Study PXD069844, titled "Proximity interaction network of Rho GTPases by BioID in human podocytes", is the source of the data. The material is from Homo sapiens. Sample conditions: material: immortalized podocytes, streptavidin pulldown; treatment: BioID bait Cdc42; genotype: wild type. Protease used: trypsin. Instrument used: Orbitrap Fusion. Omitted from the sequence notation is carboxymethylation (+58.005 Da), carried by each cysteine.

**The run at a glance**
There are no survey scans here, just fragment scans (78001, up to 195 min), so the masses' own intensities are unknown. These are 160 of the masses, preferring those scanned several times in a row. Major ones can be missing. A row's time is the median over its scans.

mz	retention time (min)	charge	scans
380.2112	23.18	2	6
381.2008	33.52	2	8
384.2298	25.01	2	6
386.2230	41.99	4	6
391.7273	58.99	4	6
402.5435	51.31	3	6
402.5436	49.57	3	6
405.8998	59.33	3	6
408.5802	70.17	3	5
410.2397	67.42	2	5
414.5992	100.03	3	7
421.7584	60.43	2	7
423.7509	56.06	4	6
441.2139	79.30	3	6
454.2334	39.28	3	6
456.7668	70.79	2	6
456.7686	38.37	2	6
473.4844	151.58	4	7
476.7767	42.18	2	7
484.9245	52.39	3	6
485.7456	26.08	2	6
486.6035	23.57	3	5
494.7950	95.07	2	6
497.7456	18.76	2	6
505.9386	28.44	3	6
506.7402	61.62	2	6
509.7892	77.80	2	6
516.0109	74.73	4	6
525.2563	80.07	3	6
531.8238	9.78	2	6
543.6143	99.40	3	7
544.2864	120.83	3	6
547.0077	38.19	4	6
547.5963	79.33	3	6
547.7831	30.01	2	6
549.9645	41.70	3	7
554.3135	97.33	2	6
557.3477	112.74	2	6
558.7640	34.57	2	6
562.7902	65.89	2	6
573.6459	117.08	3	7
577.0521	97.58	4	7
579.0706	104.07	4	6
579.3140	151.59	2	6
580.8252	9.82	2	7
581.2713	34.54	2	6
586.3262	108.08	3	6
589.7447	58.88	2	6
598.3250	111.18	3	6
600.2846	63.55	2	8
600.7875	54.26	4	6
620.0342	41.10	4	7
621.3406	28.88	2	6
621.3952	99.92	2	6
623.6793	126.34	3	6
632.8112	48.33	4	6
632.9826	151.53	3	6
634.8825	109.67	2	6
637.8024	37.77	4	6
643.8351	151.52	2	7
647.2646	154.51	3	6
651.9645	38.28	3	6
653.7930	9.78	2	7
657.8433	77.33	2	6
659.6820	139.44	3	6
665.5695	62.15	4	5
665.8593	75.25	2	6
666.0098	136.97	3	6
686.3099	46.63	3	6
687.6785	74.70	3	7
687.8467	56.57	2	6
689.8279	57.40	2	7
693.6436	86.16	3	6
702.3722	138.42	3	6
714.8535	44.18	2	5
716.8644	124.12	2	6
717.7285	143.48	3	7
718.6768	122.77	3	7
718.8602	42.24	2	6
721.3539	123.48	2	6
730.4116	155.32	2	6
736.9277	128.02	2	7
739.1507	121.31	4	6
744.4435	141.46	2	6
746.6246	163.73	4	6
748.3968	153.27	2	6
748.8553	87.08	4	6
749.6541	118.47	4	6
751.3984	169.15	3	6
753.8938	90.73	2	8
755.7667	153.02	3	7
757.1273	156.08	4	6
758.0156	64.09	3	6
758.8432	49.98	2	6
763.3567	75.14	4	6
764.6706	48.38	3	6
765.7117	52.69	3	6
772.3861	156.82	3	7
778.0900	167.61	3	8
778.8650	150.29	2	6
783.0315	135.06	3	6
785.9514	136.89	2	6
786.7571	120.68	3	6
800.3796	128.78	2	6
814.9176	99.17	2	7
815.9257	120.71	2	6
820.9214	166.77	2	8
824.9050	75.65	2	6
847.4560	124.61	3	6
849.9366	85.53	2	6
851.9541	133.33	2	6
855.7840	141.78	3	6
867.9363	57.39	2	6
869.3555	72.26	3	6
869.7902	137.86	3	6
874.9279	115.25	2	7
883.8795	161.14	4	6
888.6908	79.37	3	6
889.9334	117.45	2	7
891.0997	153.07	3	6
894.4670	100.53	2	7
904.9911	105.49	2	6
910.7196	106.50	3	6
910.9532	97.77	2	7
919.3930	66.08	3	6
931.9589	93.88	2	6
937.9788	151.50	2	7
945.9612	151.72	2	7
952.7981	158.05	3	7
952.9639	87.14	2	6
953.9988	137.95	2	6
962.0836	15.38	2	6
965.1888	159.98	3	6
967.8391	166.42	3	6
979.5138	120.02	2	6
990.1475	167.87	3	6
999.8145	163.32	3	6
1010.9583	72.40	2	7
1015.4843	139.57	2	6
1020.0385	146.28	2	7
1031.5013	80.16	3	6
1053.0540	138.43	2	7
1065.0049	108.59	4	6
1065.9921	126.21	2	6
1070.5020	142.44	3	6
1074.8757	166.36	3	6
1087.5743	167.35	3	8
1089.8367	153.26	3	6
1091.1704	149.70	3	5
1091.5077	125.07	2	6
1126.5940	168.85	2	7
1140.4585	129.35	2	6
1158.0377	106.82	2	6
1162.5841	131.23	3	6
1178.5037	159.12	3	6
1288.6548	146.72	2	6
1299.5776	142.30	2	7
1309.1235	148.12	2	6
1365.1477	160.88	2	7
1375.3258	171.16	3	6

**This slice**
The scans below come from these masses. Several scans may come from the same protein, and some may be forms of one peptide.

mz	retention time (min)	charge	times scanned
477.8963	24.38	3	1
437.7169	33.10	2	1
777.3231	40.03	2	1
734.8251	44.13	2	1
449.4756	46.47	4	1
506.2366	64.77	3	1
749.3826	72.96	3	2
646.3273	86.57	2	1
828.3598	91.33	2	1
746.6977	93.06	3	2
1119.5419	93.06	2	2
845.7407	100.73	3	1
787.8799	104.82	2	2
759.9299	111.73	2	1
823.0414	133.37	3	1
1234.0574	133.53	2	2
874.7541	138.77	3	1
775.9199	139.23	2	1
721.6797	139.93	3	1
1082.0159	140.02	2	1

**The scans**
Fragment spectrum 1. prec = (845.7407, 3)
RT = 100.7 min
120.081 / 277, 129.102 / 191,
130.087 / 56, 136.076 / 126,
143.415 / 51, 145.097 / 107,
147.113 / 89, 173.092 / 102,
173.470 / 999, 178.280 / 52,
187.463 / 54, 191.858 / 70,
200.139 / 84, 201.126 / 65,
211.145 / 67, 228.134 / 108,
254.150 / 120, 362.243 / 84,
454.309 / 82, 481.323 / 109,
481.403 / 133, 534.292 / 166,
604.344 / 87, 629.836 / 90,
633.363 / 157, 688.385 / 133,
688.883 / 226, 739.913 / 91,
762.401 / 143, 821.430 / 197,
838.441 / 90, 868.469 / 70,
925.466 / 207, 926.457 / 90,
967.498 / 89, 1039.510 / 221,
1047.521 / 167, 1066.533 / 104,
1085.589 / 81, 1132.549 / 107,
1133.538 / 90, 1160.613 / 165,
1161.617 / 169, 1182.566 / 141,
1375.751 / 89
Top candidate: ATVECVKDQFGFINYEVGDSKK
How sure: 0.90
Protein: Cold shock domain-containing protein E1 (CSDE1, O75534)
Peak labels:
- 120.08: immonium F
- 129.10: y1-H2O+
- 130.09: y1-NH3+
- 136.08: immonium Y
- 145.10: a2+
- 147.11: y1+
- 173.09: b2+
- 254.15: b3-H2O+
- 362.24: y3+
- 534.29: y5+
- 633.36: y6+
- 762.40: y7+
- 925.47: y8+
- 1039.51: y9+
- 1132.55: y19++

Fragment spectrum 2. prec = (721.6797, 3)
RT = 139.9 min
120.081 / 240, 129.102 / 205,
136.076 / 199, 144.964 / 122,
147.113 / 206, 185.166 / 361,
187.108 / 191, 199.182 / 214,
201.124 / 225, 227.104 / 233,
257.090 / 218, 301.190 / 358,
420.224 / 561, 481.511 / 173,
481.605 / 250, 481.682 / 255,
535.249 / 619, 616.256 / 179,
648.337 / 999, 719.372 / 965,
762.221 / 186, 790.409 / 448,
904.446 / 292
Top candidate: VISLQECLDEANAALDSASR
How sure: 0.90
Protein: Thyroid receptor-interacting protein 11 (TRIP11, Q15643)
Peak labels:
- 185.17: a2+
- 201.12: internal IS
- 420.22: y4+
- 535.25: y5+
- 648.34: y6+
- 719.37: y7+
- 790.41: y8+
- 904.45: y9+

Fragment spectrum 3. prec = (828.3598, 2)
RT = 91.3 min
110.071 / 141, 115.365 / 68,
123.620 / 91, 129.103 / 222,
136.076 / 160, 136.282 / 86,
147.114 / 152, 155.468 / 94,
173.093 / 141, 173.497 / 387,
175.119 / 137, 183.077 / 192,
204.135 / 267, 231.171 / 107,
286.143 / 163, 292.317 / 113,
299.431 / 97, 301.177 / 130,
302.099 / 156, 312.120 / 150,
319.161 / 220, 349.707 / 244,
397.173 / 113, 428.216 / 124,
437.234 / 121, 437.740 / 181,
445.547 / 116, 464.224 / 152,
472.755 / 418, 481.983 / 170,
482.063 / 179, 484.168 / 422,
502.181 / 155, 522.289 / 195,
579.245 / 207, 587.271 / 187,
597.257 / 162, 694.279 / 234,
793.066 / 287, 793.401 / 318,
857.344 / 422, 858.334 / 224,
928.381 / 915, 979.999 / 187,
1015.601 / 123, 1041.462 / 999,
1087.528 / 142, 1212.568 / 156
Top candidate: EAEDGIIAYDDCGVK
How sure: 0.99
Protein: Cold shock domain-containing protein E1 (CSDE1, O75534)
Peak labels:
- 129.10: y1-H2O+
- 136.08: immonium Y
- 147.11: y1+
- 173.09: a2+
- 183.08: b2-H2O+
- 286.14: internal DGI
- 302.10: internal EDG
- 312.12: b3-H2O+
- 464.22: y4+
- 484.17: b5-H2O+
- 502.18: b5+
- 579.25: y5+
- 597.26: b6-H2O+
- 694.28: y6+
- 857.34: y7+
- 928.38: y8+
- 1041.46: y9+

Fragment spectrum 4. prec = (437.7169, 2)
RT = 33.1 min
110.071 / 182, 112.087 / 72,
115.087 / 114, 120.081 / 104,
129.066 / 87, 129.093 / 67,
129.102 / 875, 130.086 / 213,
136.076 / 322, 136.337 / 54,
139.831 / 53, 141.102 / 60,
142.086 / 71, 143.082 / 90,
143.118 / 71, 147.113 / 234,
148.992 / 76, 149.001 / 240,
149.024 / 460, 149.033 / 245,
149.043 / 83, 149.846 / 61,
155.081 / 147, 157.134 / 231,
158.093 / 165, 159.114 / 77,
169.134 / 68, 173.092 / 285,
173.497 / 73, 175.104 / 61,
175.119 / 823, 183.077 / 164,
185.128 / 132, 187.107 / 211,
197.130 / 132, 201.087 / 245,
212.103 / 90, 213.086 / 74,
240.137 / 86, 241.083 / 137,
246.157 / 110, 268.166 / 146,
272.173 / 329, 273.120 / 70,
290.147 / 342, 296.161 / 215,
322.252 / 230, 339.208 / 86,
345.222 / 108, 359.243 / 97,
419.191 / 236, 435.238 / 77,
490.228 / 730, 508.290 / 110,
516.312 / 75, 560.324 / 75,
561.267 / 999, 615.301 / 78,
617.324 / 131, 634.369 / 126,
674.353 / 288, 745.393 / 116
Top candidate: EALAAEDR
How sure: 0.99
Protein: Thyroid receptor-interacting protein 11 (TRIP11, Q15643)
Peak labels:
- 112.09: immonium R-NH3
- 158.09: y1-NH3+
- 173.09: a2+
- 175.12: y1+
- 183.08: b2-H2O+
- 201.09: b2+
- 273.12: y2-NH3+
- 290.15: y2+
- 296.16: b3-H2O+
- 419.19: y3+
- 490.23: y4+
- 561.27: y5+
- 674.35: y6+
- 745.39: y7+

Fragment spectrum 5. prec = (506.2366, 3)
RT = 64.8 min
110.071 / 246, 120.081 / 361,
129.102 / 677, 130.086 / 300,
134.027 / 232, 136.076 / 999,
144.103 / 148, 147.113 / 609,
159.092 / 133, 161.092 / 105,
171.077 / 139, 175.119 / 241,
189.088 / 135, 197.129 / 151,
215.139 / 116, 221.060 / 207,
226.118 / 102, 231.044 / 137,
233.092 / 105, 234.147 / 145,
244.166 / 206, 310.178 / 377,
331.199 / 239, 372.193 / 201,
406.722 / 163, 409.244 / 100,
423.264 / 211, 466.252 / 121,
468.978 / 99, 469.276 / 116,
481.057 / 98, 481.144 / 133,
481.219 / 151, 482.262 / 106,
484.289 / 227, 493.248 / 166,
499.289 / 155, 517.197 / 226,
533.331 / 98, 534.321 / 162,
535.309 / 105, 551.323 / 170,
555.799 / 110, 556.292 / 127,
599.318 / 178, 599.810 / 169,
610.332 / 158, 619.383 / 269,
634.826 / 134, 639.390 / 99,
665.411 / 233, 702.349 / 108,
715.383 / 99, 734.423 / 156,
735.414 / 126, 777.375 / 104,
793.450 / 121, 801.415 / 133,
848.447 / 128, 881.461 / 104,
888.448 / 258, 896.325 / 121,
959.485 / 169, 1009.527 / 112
Top candidate: CSASTTDLRVDYK
How sure: 0.99
Protein: F-BAR domain only protein 2 (FCHO2, Q0JRZ9)
Peak labels:
- 129.10: y1-H2O+
- 130.09: y1-NH3+
- 134.03: a1+
- 136.08: immonium Y
- 147.11: y1+
- 221.06: a2+
- 231.04: b2-H2O+
- 310.18: y2+
- 484.29: internal DLRV
- 555.80: y9++
- 599.32: y10++
- 634.83: y11++
- 793.45: y6+
- 1009.53: y8+

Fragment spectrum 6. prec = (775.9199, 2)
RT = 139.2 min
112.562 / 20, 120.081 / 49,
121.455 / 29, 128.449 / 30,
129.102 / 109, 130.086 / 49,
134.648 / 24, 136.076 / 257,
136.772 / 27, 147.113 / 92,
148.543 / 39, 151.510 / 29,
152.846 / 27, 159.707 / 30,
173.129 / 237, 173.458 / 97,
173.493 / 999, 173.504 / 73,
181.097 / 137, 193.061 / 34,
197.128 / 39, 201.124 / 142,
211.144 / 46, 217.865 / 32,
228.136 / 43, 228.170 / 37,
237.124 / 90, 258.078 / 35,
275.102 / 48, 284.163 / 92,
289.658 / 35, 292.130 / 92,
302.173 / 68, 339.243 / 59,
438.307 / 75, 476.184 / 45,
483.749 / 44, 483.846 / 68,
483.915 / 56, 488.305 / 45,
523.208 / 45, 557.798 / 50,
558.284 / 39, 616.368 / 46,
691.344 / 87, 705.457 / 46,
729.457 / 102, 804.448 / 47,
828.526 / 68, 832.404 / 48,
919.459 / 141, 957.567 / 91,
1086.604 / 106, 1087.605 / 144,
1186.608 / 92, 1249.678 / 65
Top candidate: SLTYEEVLQELVK
How sure: 0.99
Protein: Rab11 family-interacting protein 2 (RAB11FIP2, Q7L804)
Peak labels:
- 129.10: y1-H2O+
- 130.09: y1-NH3+
- 136.08: immonium Y
- 147.11: y1+
- 173.13: a2+
- 201.12: b2+
- 228.17: y2-H2O+
- 284.16: b3-H2O+
- 302.17: b3+
- 488.31: y4+
- 523.21: internal TYEE
- 616.37: y5+
- 729.46: y6+
- 828.53: y7+
- 957.57: y8+
- 1086.60: y9+
- 1087.61: y9+ M+1
- 1249.68: y10+

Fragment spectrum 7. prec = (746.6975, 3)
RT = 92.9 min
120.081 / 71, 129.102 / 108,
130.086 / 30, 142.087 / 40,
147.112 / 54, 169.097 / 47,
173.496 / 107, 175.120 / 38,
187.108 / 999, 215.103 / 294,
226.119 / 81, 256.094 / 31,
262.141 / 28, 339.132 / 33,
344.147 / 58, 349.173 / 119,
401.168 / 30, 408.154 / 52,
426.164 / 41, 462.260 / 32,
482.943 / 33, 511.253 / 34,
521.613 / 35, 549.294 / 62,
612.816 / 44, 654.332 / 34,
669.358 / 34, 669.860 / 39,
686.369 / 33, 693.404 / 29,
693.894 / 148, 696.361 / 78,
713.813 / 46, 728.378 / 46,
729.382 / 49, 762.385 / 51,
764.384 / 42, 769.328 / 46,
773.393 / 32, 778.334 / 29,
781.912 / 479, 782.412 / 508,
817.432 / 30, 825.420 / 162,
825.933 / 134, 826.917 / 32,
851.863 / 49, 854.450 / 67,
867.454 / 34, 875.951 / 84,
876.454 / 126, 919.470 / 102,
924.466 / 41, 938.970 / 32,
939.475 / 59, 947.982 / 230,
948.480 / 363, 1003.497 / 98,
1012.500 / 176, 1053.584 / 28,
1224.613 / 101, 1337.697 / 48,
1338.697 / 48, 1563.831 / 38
Top candidate: DVEGSTSPQIGDKVEFSISDK
How sure: 0.99
Protein: Cold shock domain-containing protein E1 (CSDE1, O75534)
Peak labels:
- 120.08: immonium F
- 129.10: y1-H2O+
- 130.09: y1-NH3+
- 147.11: y1+
- 187.11: a2+
- 215.10: b2+
- 226.12: internal PQ
- 262.14: y2+
- 344.15: b3+
- 349.17: y3+
- 401.17: b4+
- 462.26: y4+
- 511.25: internal PQIGD
- 549.29: y5+
- 612.82: y11++
- 669.36: y12++
- 669.86: y12++ M+1
- 696.36: y6+
- 773.39: y14-NH3++
- 781.91: y14++
- 782.41: y14++ M+1
- 825.42: y15++
- 867.45: y16-NH3++
- 875.95: y16++
- 876.45: y16++ M+1
- 919.47: y17++
- 924.47: y8+
- 938.97: y18-H2O++
- 939.48: y18-NH3++
- 947.98: y18++
- 948.48: y18++ M+1
- 1003.50: y19-H2O++
- 1012.50: y19++
- 1224.61: y11+
- 1337.70: y12+
- 1338.70: y12+ M+1

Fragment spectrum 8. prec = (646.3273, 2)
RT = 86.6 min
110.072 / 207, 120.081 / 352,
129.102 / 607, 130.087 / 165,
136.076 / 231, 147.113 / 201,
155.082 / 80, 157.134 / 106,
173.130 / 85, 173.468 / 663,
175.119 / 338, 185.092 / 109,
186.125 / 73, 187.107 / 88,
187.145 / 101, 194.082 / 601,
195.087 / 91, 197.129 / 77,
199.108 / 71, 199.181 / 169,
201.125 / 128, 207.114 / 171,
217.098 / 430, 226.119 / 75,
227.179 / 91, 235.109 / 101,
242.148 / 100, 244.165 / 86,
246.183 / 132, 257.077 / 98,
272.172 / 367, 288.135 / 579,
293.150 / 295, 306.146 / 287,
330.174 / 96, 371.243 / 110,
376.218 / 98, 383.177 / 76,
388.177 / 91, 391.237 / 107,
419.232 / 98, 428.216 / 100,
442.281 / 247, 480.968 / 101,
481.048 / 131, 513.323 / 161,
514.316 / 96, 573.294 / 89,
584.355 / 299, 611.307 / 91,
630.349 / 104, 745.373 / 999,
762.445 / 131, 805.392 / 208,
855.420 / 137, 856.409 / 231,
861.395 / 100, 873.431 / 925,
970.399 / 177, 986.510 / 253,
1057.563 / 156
Top candidate: FSAIQCAAAVPR
How sure: 0.99
Protein: DNA polymerase delta subunit 3 (POLD3, Q15054)
Peak labels:
- 120.08: immonium F
- 175.12: y1+
- 197.13: internal VP
- 207.11: a2+
- 217.10: b2-H2O+
- 235.11: b2+
- 272.17: y2+
- 288.14: b3-H2O+
- 306.15: b3+
- 371.24: y3+
- 391.24: a4+
- 419.23: b4+
- 442.28: y4+
- 513.32: y5+
- 584.36: y6+
- 745.37: y7+
- 856.41: y8-NH3+
- 873.43: y8+
- 986.51: y9+
- 1057.56: y10+

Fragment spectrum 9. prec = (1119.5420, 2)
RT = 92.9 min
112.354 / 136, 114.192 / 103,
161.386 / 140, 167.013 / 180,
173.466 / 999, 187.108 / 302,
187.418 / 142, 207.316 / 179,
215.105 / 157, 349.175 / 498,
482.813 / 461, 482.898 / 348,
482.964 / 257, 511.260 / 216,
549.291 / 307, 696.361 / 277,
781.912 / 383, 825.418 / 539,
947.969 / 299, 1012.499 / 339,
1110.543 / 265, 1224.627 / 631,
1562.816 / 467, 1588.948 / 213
The same neutral mass as scan 7, at another charge and at about the same time. The peaks in common include that scan's y3+, y5+, y6+, y11+, y14++, y15++, y18++ and y19++.
Top candidate: DVEGSTSPQIGDKVEFSISDK
How sure: 0.90
Protein: Cold shock domain-containing protein E1 (CSDE1, O75534)
Peak labels:
- 187.11: a2+
- 215.11: b2+
- 349.18: y3+
- 549.29: y5+
- 696.36: y6+
- 781.91: y14++
- 825.42: y15++
- 947.97: y18++
- 1012.50: y19++
- 1110.54: precursor-H2O++
- 1224.63: y11+
- 1562.82: y14+

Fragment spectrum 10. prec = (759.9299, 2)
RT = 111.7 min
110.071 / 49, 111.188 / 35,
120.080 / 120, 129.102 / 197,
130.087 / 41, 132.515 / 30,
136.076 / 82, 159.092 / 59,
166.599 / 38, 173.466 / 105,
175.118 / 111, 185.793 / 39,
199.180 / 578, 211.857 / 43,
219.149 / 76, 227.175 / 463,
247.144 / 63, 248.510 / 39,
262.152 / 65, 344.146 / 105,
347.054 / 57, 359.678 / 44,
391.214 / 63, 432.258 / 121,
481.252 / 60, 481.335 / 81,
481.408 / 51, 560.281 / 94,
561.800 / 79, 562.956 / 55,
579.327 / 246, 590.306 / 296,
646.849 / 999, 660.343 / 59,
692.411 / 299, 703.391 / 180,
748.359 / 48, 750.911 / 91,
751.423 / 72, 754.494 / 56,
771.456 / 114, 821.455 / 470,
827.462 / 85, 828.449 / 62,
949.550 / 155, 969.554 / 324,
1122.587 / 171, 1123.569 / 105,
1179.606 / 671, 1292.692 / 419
Top candidate: unidentified

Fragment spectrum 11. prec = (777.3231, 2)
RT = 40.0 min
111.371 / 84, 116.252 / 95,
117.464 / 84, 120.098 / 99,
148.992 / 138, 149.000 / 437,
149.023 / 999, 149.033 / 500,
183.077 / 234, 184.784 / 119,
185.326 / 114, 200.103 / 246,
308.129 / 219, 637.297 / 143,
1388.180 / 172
Top candidate: AQGTDNSDQSEICK
How sure: 0.60
Lower-ranked matches: anything else (confidence 0.40)
Protein: Thyroid receptor-interacting protein 11 (TRIP11, Q15643), if the peptide is right
Peak labels:
- 183.08: b2-NH3+
- 200.10: b2+
- 308.13: y2+
- 637.30: y5+

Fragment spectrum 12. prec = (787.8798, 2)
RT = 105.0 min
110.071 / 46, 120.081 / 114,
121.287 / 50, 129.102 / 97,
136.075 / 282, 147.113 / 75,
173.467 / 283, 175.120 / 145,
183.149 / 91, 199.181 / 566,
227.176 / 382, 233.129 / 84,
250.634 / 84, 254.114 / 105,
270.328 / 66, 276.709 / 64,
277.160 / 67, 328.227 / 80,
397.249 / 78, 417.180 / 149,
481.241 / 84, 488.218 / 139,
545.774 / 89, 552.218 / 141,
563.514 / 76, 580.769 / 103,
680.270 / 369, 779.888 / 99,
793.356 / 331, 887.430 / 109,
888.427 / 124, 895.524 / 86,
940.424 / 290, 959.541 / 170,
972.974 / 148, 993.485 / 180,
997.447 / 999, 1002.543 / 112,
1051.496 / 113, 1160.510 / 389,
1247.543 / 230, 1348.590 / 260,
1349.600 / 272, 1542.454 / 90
Top candidate: LLTSYGFIQCSER
How sure: 0.99
Protein: Cold shock domain-containing protein E1 (CSDE1, O75534)
Peak labels:
- 120.08: immonium F
- 136.08: immonium Y
- 175.12: y1+
- 199.18: a2+
- 227.18: b2+
- 328.23: b3+
- 397.25: b4-H2O+
- 680.27: y5+
- 793.36: y6+
- 940.42: y7+
- 997.45: y8+
- 1160.51: y9+
- 1247.54: y10+
- 1348.59: y11+
- 1349.60: y11+ M+1

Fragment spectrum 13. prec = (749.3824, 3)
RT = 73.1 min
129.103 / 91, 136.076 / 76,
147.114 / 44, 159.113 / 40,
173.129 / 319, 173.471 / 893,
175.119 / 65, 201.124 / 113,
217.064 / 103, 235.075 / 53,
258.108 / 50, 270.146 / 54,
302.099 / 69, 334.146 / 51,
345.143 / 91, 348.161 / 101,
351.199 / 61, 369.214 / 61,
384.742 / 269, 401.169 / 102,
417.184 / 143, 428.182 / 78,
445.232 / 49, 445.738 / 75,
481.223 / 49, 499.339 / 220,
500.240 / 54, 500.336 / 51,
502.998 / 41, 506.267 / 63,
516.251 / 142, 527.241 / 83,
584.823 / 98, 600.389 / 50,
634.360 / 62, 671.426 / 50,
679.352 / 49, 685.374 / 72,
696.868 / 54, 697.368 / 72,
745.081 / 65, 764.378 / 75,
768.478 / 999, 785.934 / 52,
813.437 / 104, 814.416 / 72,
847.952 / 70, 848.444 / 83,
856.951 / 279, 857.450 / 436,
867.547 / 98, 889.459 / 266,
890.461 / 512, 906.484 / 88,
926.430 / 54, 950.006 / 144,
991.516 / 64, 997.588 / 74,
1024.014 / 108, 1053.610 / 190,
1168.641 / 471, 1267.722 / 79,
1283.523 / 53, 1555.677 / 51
Top candidate: SLM(+15.99)SVSGAETVN(+0.98)GEVPATPVKR
How sure: 0.99
Protein: RELT-like protein 1 (RELL1, Q8IUW5)
Peak labels:
- 173.13: a2+
- 175.12: y1+
- 201.12: b2+
- 217.06: internal M(+15.99)S-H2O
- 235.08: internal M(+15.99)S
- 258.11: internal GAE
- 270.15: internal PAT
- 302.10: internal N(+0.98)GE
- 334.15: internal M(+15.99)SV
- 345.14: internal SGAE
- 348.16: b3+
- 369.21: internal VPAT
- 384.74: y7++
- 401.17: internal VN(+0.98)GE
- 417.18: b4-H2O+
- 499.34: y4+
- 516.25: b5-H2O+
- 584.82: y11++
- 600.39: y5+
- 634.36: y12++
- 671.43: y6+
- 768.48: y7+
- 813.44: y16++
- 847.95: y17-H2O++
- 848.44: y17-NH3++
- 856.95: y17++
- 857.45: y17++ M+1
- 867.55: y8+
- 906.48: y18++
- 950.01: y19++
- 1053.61: y10+
- 1168.64: y11+
- 1267.72: y12+

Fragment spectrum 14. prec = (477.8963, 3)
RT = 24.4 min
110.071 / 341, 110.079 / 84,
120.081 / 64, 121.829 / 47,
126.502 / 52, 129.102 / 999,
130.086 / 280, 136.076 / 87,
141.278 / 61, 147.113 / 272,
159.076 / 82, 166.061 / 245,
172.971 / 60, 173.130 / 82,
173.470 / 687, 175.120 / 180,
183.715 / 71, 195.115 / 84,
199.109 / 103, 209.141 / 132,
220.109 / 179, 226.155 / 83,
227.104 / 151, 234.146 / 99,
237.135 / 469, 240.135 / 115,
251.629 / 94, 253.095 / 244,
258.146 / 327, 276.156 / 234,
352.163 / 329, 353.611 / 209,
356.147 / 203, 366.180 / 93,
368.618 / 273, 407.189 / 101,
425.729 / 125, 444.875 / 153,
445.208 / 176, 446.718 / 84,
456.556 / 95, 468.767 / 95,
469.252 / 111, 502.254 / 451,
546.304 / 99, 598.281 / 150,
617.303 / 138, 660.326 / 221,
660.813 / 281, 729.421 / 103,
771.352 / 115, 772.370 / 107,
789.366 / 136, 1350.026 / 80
Top candidate: VHDYKEGTPEEK
How sure: 0.99
Protein: Rab-like protein 3 (RABL3, Q5HYI8)
Peak labels:
- 110.07: immonium H
- 129.10: y1-H2O+
- 130.09: y1-NH3+
- 136.08: immonium Y
- 147.11: y1+
- 209.14: a2+
- 237.14: b2+
- 251.63: y4++
- 258.15: y2-H2O+
- 276.16: y2+
- 352.16: b3+
- 356.15: internal PEE
- 444.88: y11+++
- 445.21: y11+++ M+1
- 502.25: y4+
- 598.28: y10++
- 660.33: y6+
- 771.35: y7-H2O+
- 772.37: b6+
- 789.37: y7+

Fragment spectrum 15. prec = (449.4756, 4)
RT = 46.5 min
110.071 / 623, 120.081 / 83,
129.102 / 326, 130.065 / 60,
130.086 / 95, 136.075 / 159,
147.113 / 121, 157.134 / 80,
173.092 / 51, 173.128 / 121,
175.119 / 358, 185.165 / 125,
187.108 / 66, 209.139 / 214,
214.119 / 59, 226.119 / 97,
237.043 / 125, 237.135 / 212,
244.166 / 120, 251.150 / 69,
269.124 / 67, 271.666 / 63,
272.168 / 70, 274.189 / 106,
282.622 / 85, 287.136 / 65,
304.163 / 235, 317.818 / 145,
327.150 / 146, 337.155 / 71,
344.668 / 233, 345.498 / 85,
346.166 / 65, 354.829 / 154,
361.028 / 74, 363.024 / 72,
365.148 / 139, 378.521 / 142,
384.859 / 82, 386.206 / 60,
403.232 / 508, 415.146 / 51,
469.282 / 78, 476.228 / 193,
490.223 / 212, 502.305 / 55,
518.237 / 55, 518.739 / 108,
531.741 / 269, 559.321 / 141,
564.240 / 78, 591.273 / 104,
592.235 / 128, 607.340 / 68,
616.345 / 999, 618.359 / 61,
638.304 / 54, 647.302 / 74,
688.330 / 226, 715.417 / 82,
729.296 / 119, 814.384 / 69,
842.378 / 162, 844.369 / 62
Top candidate: HVCGHHLHTVGGVVER
How sure: 0.99
Protein: RELT-like protein 1 (RELL1, Q8IUW5)
Peak labels:
- 110.07: immonium H
- 175.12: y1+
- 209.14: a2+
- 214.12: internal VGG
- 237.14: b2+
- 251.15: internal HL
- 287.14: y2-NH3+
- 304.16: y2+
- 327.15: b8+++
- 365.15: b6++
- 386.21: y3-NH3+
- 403.23: y3+
- 490.22: b8++
- 502.31: y4+
- 531.74: b9-H2O++
- 559.32: y5+
- 564.24: a5+
- 592.24: b5+
- 616.35: y6+
- 638.30: b12-H2O++
- 647.30: b12++
- 715.42: y7+
- 729.30: b6+
- 814.38: a7+
- 842.38: b7+

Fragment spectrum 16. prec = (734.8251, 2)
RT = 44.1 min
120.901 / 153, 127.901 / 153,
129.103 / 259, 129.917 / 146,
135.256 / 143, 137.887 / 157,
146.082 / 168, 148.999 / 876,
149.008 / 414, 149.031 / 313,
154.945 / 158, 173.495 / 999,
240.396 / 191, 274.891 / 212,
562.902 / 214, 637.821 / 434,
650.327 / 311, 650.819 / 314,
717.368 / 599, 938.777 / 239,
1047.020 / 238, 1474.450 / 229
Top candidate: unassigned

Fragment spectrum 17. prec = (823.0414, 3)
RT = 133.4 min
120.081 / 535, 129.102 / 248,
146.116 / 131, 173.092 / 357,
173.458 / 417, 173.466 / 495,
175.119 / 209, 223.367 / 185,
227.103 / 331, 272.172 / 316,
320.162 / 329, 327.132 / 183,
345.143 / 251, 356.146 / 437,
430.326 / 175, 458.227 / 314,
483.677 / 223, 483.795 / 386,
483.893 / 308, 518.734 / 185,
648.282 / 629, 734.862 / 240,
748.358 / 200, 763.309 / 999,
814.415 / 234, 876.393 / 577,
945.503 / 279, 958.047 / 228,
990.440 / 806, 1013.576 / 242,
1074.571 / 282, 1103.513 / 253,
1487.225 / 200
Top candidate: TAFLAEDFNPEEINLDCTNPR
How sure: 0.99
Protein: Rab-like protein 3 (RABL3, Q5HYI8)
Peak labels:
- 120.08: immonium F
- 173.09: b2+
- 175.12: y1+
- 227.10: internal PE
- 272.17: y2+
- 320.16: b3+
- 356.15: internal PEE
- 648.28: y5+
- 748.36: b7+
- 763.31: y6+
- 876.39: y7+
- 990.44: y8+
- 1103.51: y9+

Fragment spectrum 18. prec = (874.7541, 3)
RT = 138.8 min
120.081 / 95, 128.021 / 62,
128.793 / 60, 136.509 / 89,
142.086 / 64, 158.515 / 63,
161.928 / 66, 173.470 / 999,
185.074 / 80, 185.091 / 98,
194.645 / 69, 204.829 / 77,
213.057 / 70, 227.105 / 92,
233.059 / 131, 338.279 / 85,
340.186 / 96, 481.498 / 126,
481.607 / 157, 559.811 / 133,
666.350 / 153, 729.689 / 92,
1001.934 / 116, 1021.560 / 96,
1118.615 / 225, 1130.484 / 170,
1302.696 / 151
Top candidate: CAVGSILSEGEESPSPELIDLYQK
How sure: 0.60
Lower-ranked matches: anything else (confidence 0.40)
Protein: Testis-expressed protein 264 (TEX264, Q9Y6I9), if the peptide is right
Peak labels:
- 233.06: b2+
- 340.19: internal PEL
- 559.81: y9++
- 666.35: y5+
- 1021.56: y8+
- 1118.62: y9+
- 1302.70: y11+

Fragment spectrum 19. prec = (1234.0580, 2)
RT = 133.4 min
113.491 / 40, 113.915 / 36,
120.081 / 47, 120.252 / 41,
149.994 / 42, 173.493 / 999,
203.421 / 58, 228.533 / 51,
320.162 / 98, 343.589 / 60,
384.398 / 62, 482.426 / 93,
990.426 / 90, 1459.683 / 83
Top candidate: TAFLAEDFNPEEINLDCTNPR
How sure: 0.60
Lower-ranked matches: anything else (confidence 0.40)
Protein: Rab-like protein 3 (RABL3, Q5HYI8), if the peptide is right
Peak labels:
- 120.08: immonium F
- 320.16: b3+
- 990.43: y8+
- 1459.68: b13-H2O+

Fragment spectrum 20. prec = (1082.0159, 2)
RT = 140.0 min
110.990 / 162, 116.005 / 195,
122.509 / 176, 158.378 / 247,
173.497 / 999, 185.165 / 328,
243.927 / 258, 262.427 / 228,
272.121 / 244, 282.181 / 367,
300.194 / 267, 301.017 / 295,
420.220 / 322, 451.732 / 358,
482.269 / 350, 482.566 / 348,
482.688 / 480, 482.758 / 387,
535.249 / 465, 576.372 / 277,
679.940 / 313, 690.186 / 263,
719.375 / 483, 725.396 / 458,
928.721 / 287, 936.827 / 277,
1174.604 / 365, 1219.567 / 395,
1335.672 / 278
The same neutral mass as scan 2, at another charge and at about the same time. Shared peaks include scan 2's y4+, y5+ and y7+.
Top candidate: VISLQECLDEANAALDSASR
How sure: 0.90
Protein: Thyroid receptor-interacting protein 11 (TRIP11, Q15643)
Peak labels:
- 185.17: a2+
- 282.18: b3-H2O+
- 300.19: b3+
- 420.22: y4+
- 535.25: y5+
- 719.38: y7+
- 1219.57: y12+

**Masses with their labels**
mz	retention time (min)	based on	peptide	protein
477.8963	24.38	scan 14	VHDYKEGTPEEK	RABL3
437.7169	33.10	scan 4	EALAAEDR	TRIP11
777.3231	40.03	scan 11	AQGTDNSDQSEICK (uncertain)	TRIP11, if the peptide is right
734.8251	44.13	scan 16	unknown	-
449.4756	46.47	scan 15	HVCGHHLHTVGGVVER	RELL1
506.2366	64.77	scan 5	CSASTTDLRVDYK	FCHO2
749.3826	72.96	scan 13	SLM(+15.99)SVSGAETVN(+0.98)GEVPATPVKR	RELL1
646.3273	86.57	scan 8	FSAIQCAAAVPR	POLD3
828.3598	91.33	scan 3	EAEDGIIAYDDCGVK	CSDE1
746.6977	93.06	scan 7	DVEGSTSPQIGDKVEFSISDK	CSDE1
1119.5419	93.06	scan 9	DVEGSTSPQIGDKVEFSISDK	CSDE1
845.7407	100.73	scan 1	ATVECVKDQFGFINYEVGDSKK	CSDE1
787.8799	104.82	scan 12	LLTSYGFIQCSER	CSDE1
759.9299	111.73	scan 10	unknown	-
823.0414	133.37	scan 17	TAFLAEDFNPEEINLDCTNPR	RABL3
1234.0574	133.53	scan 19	TAFLAEDFNPEEINLDCTNPR (uncertain)	RABL3, if the peptide is right
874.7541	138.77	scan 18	CAVGSILSEGEESPSPELIDLYQK (uncertain)	TEX264, if the peptide is right
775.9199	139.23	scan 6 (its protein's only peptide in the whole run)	SLTYEEVLQELVK	RAB11FIP2 (rests on one peptide)
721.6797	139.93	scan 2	VISLQECLDEANAALDSASR	TRIP11
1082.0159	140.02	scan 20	VISLQECLDEANAALDSASR	TRIP11

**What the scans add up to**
- Scans 1, 3, 7, 9 and 12: 4 peptides of Cold shock domain-containing protein E1 (CSDE1, O75534). These scans cover residues 33-45, 453-467, 476-496 and 676-697 of its 798 residues.
- Scans 2, 4 and 20: 2 peptides of Thyroid receptor-interacting protein 11 (TRIP11, Q15643). These scans cover residues 1598-1605 and 1716-1735 of its 1979 residues. Scan 11 may belong here too.
- Scans 13 and 15: 2 peptides of RELT-like protein 1 (RELL1, Q8IUW5). These scans cover residues 174-189 and 244-265 of its 271 residues.
- Scans 14 and 17: 2 peptides of Rab-like protein 3 (RABL3, Q5HYI8). These scans cover residues 47-58 and 164-184 of its 236 residues. Scan 19 may belong here too.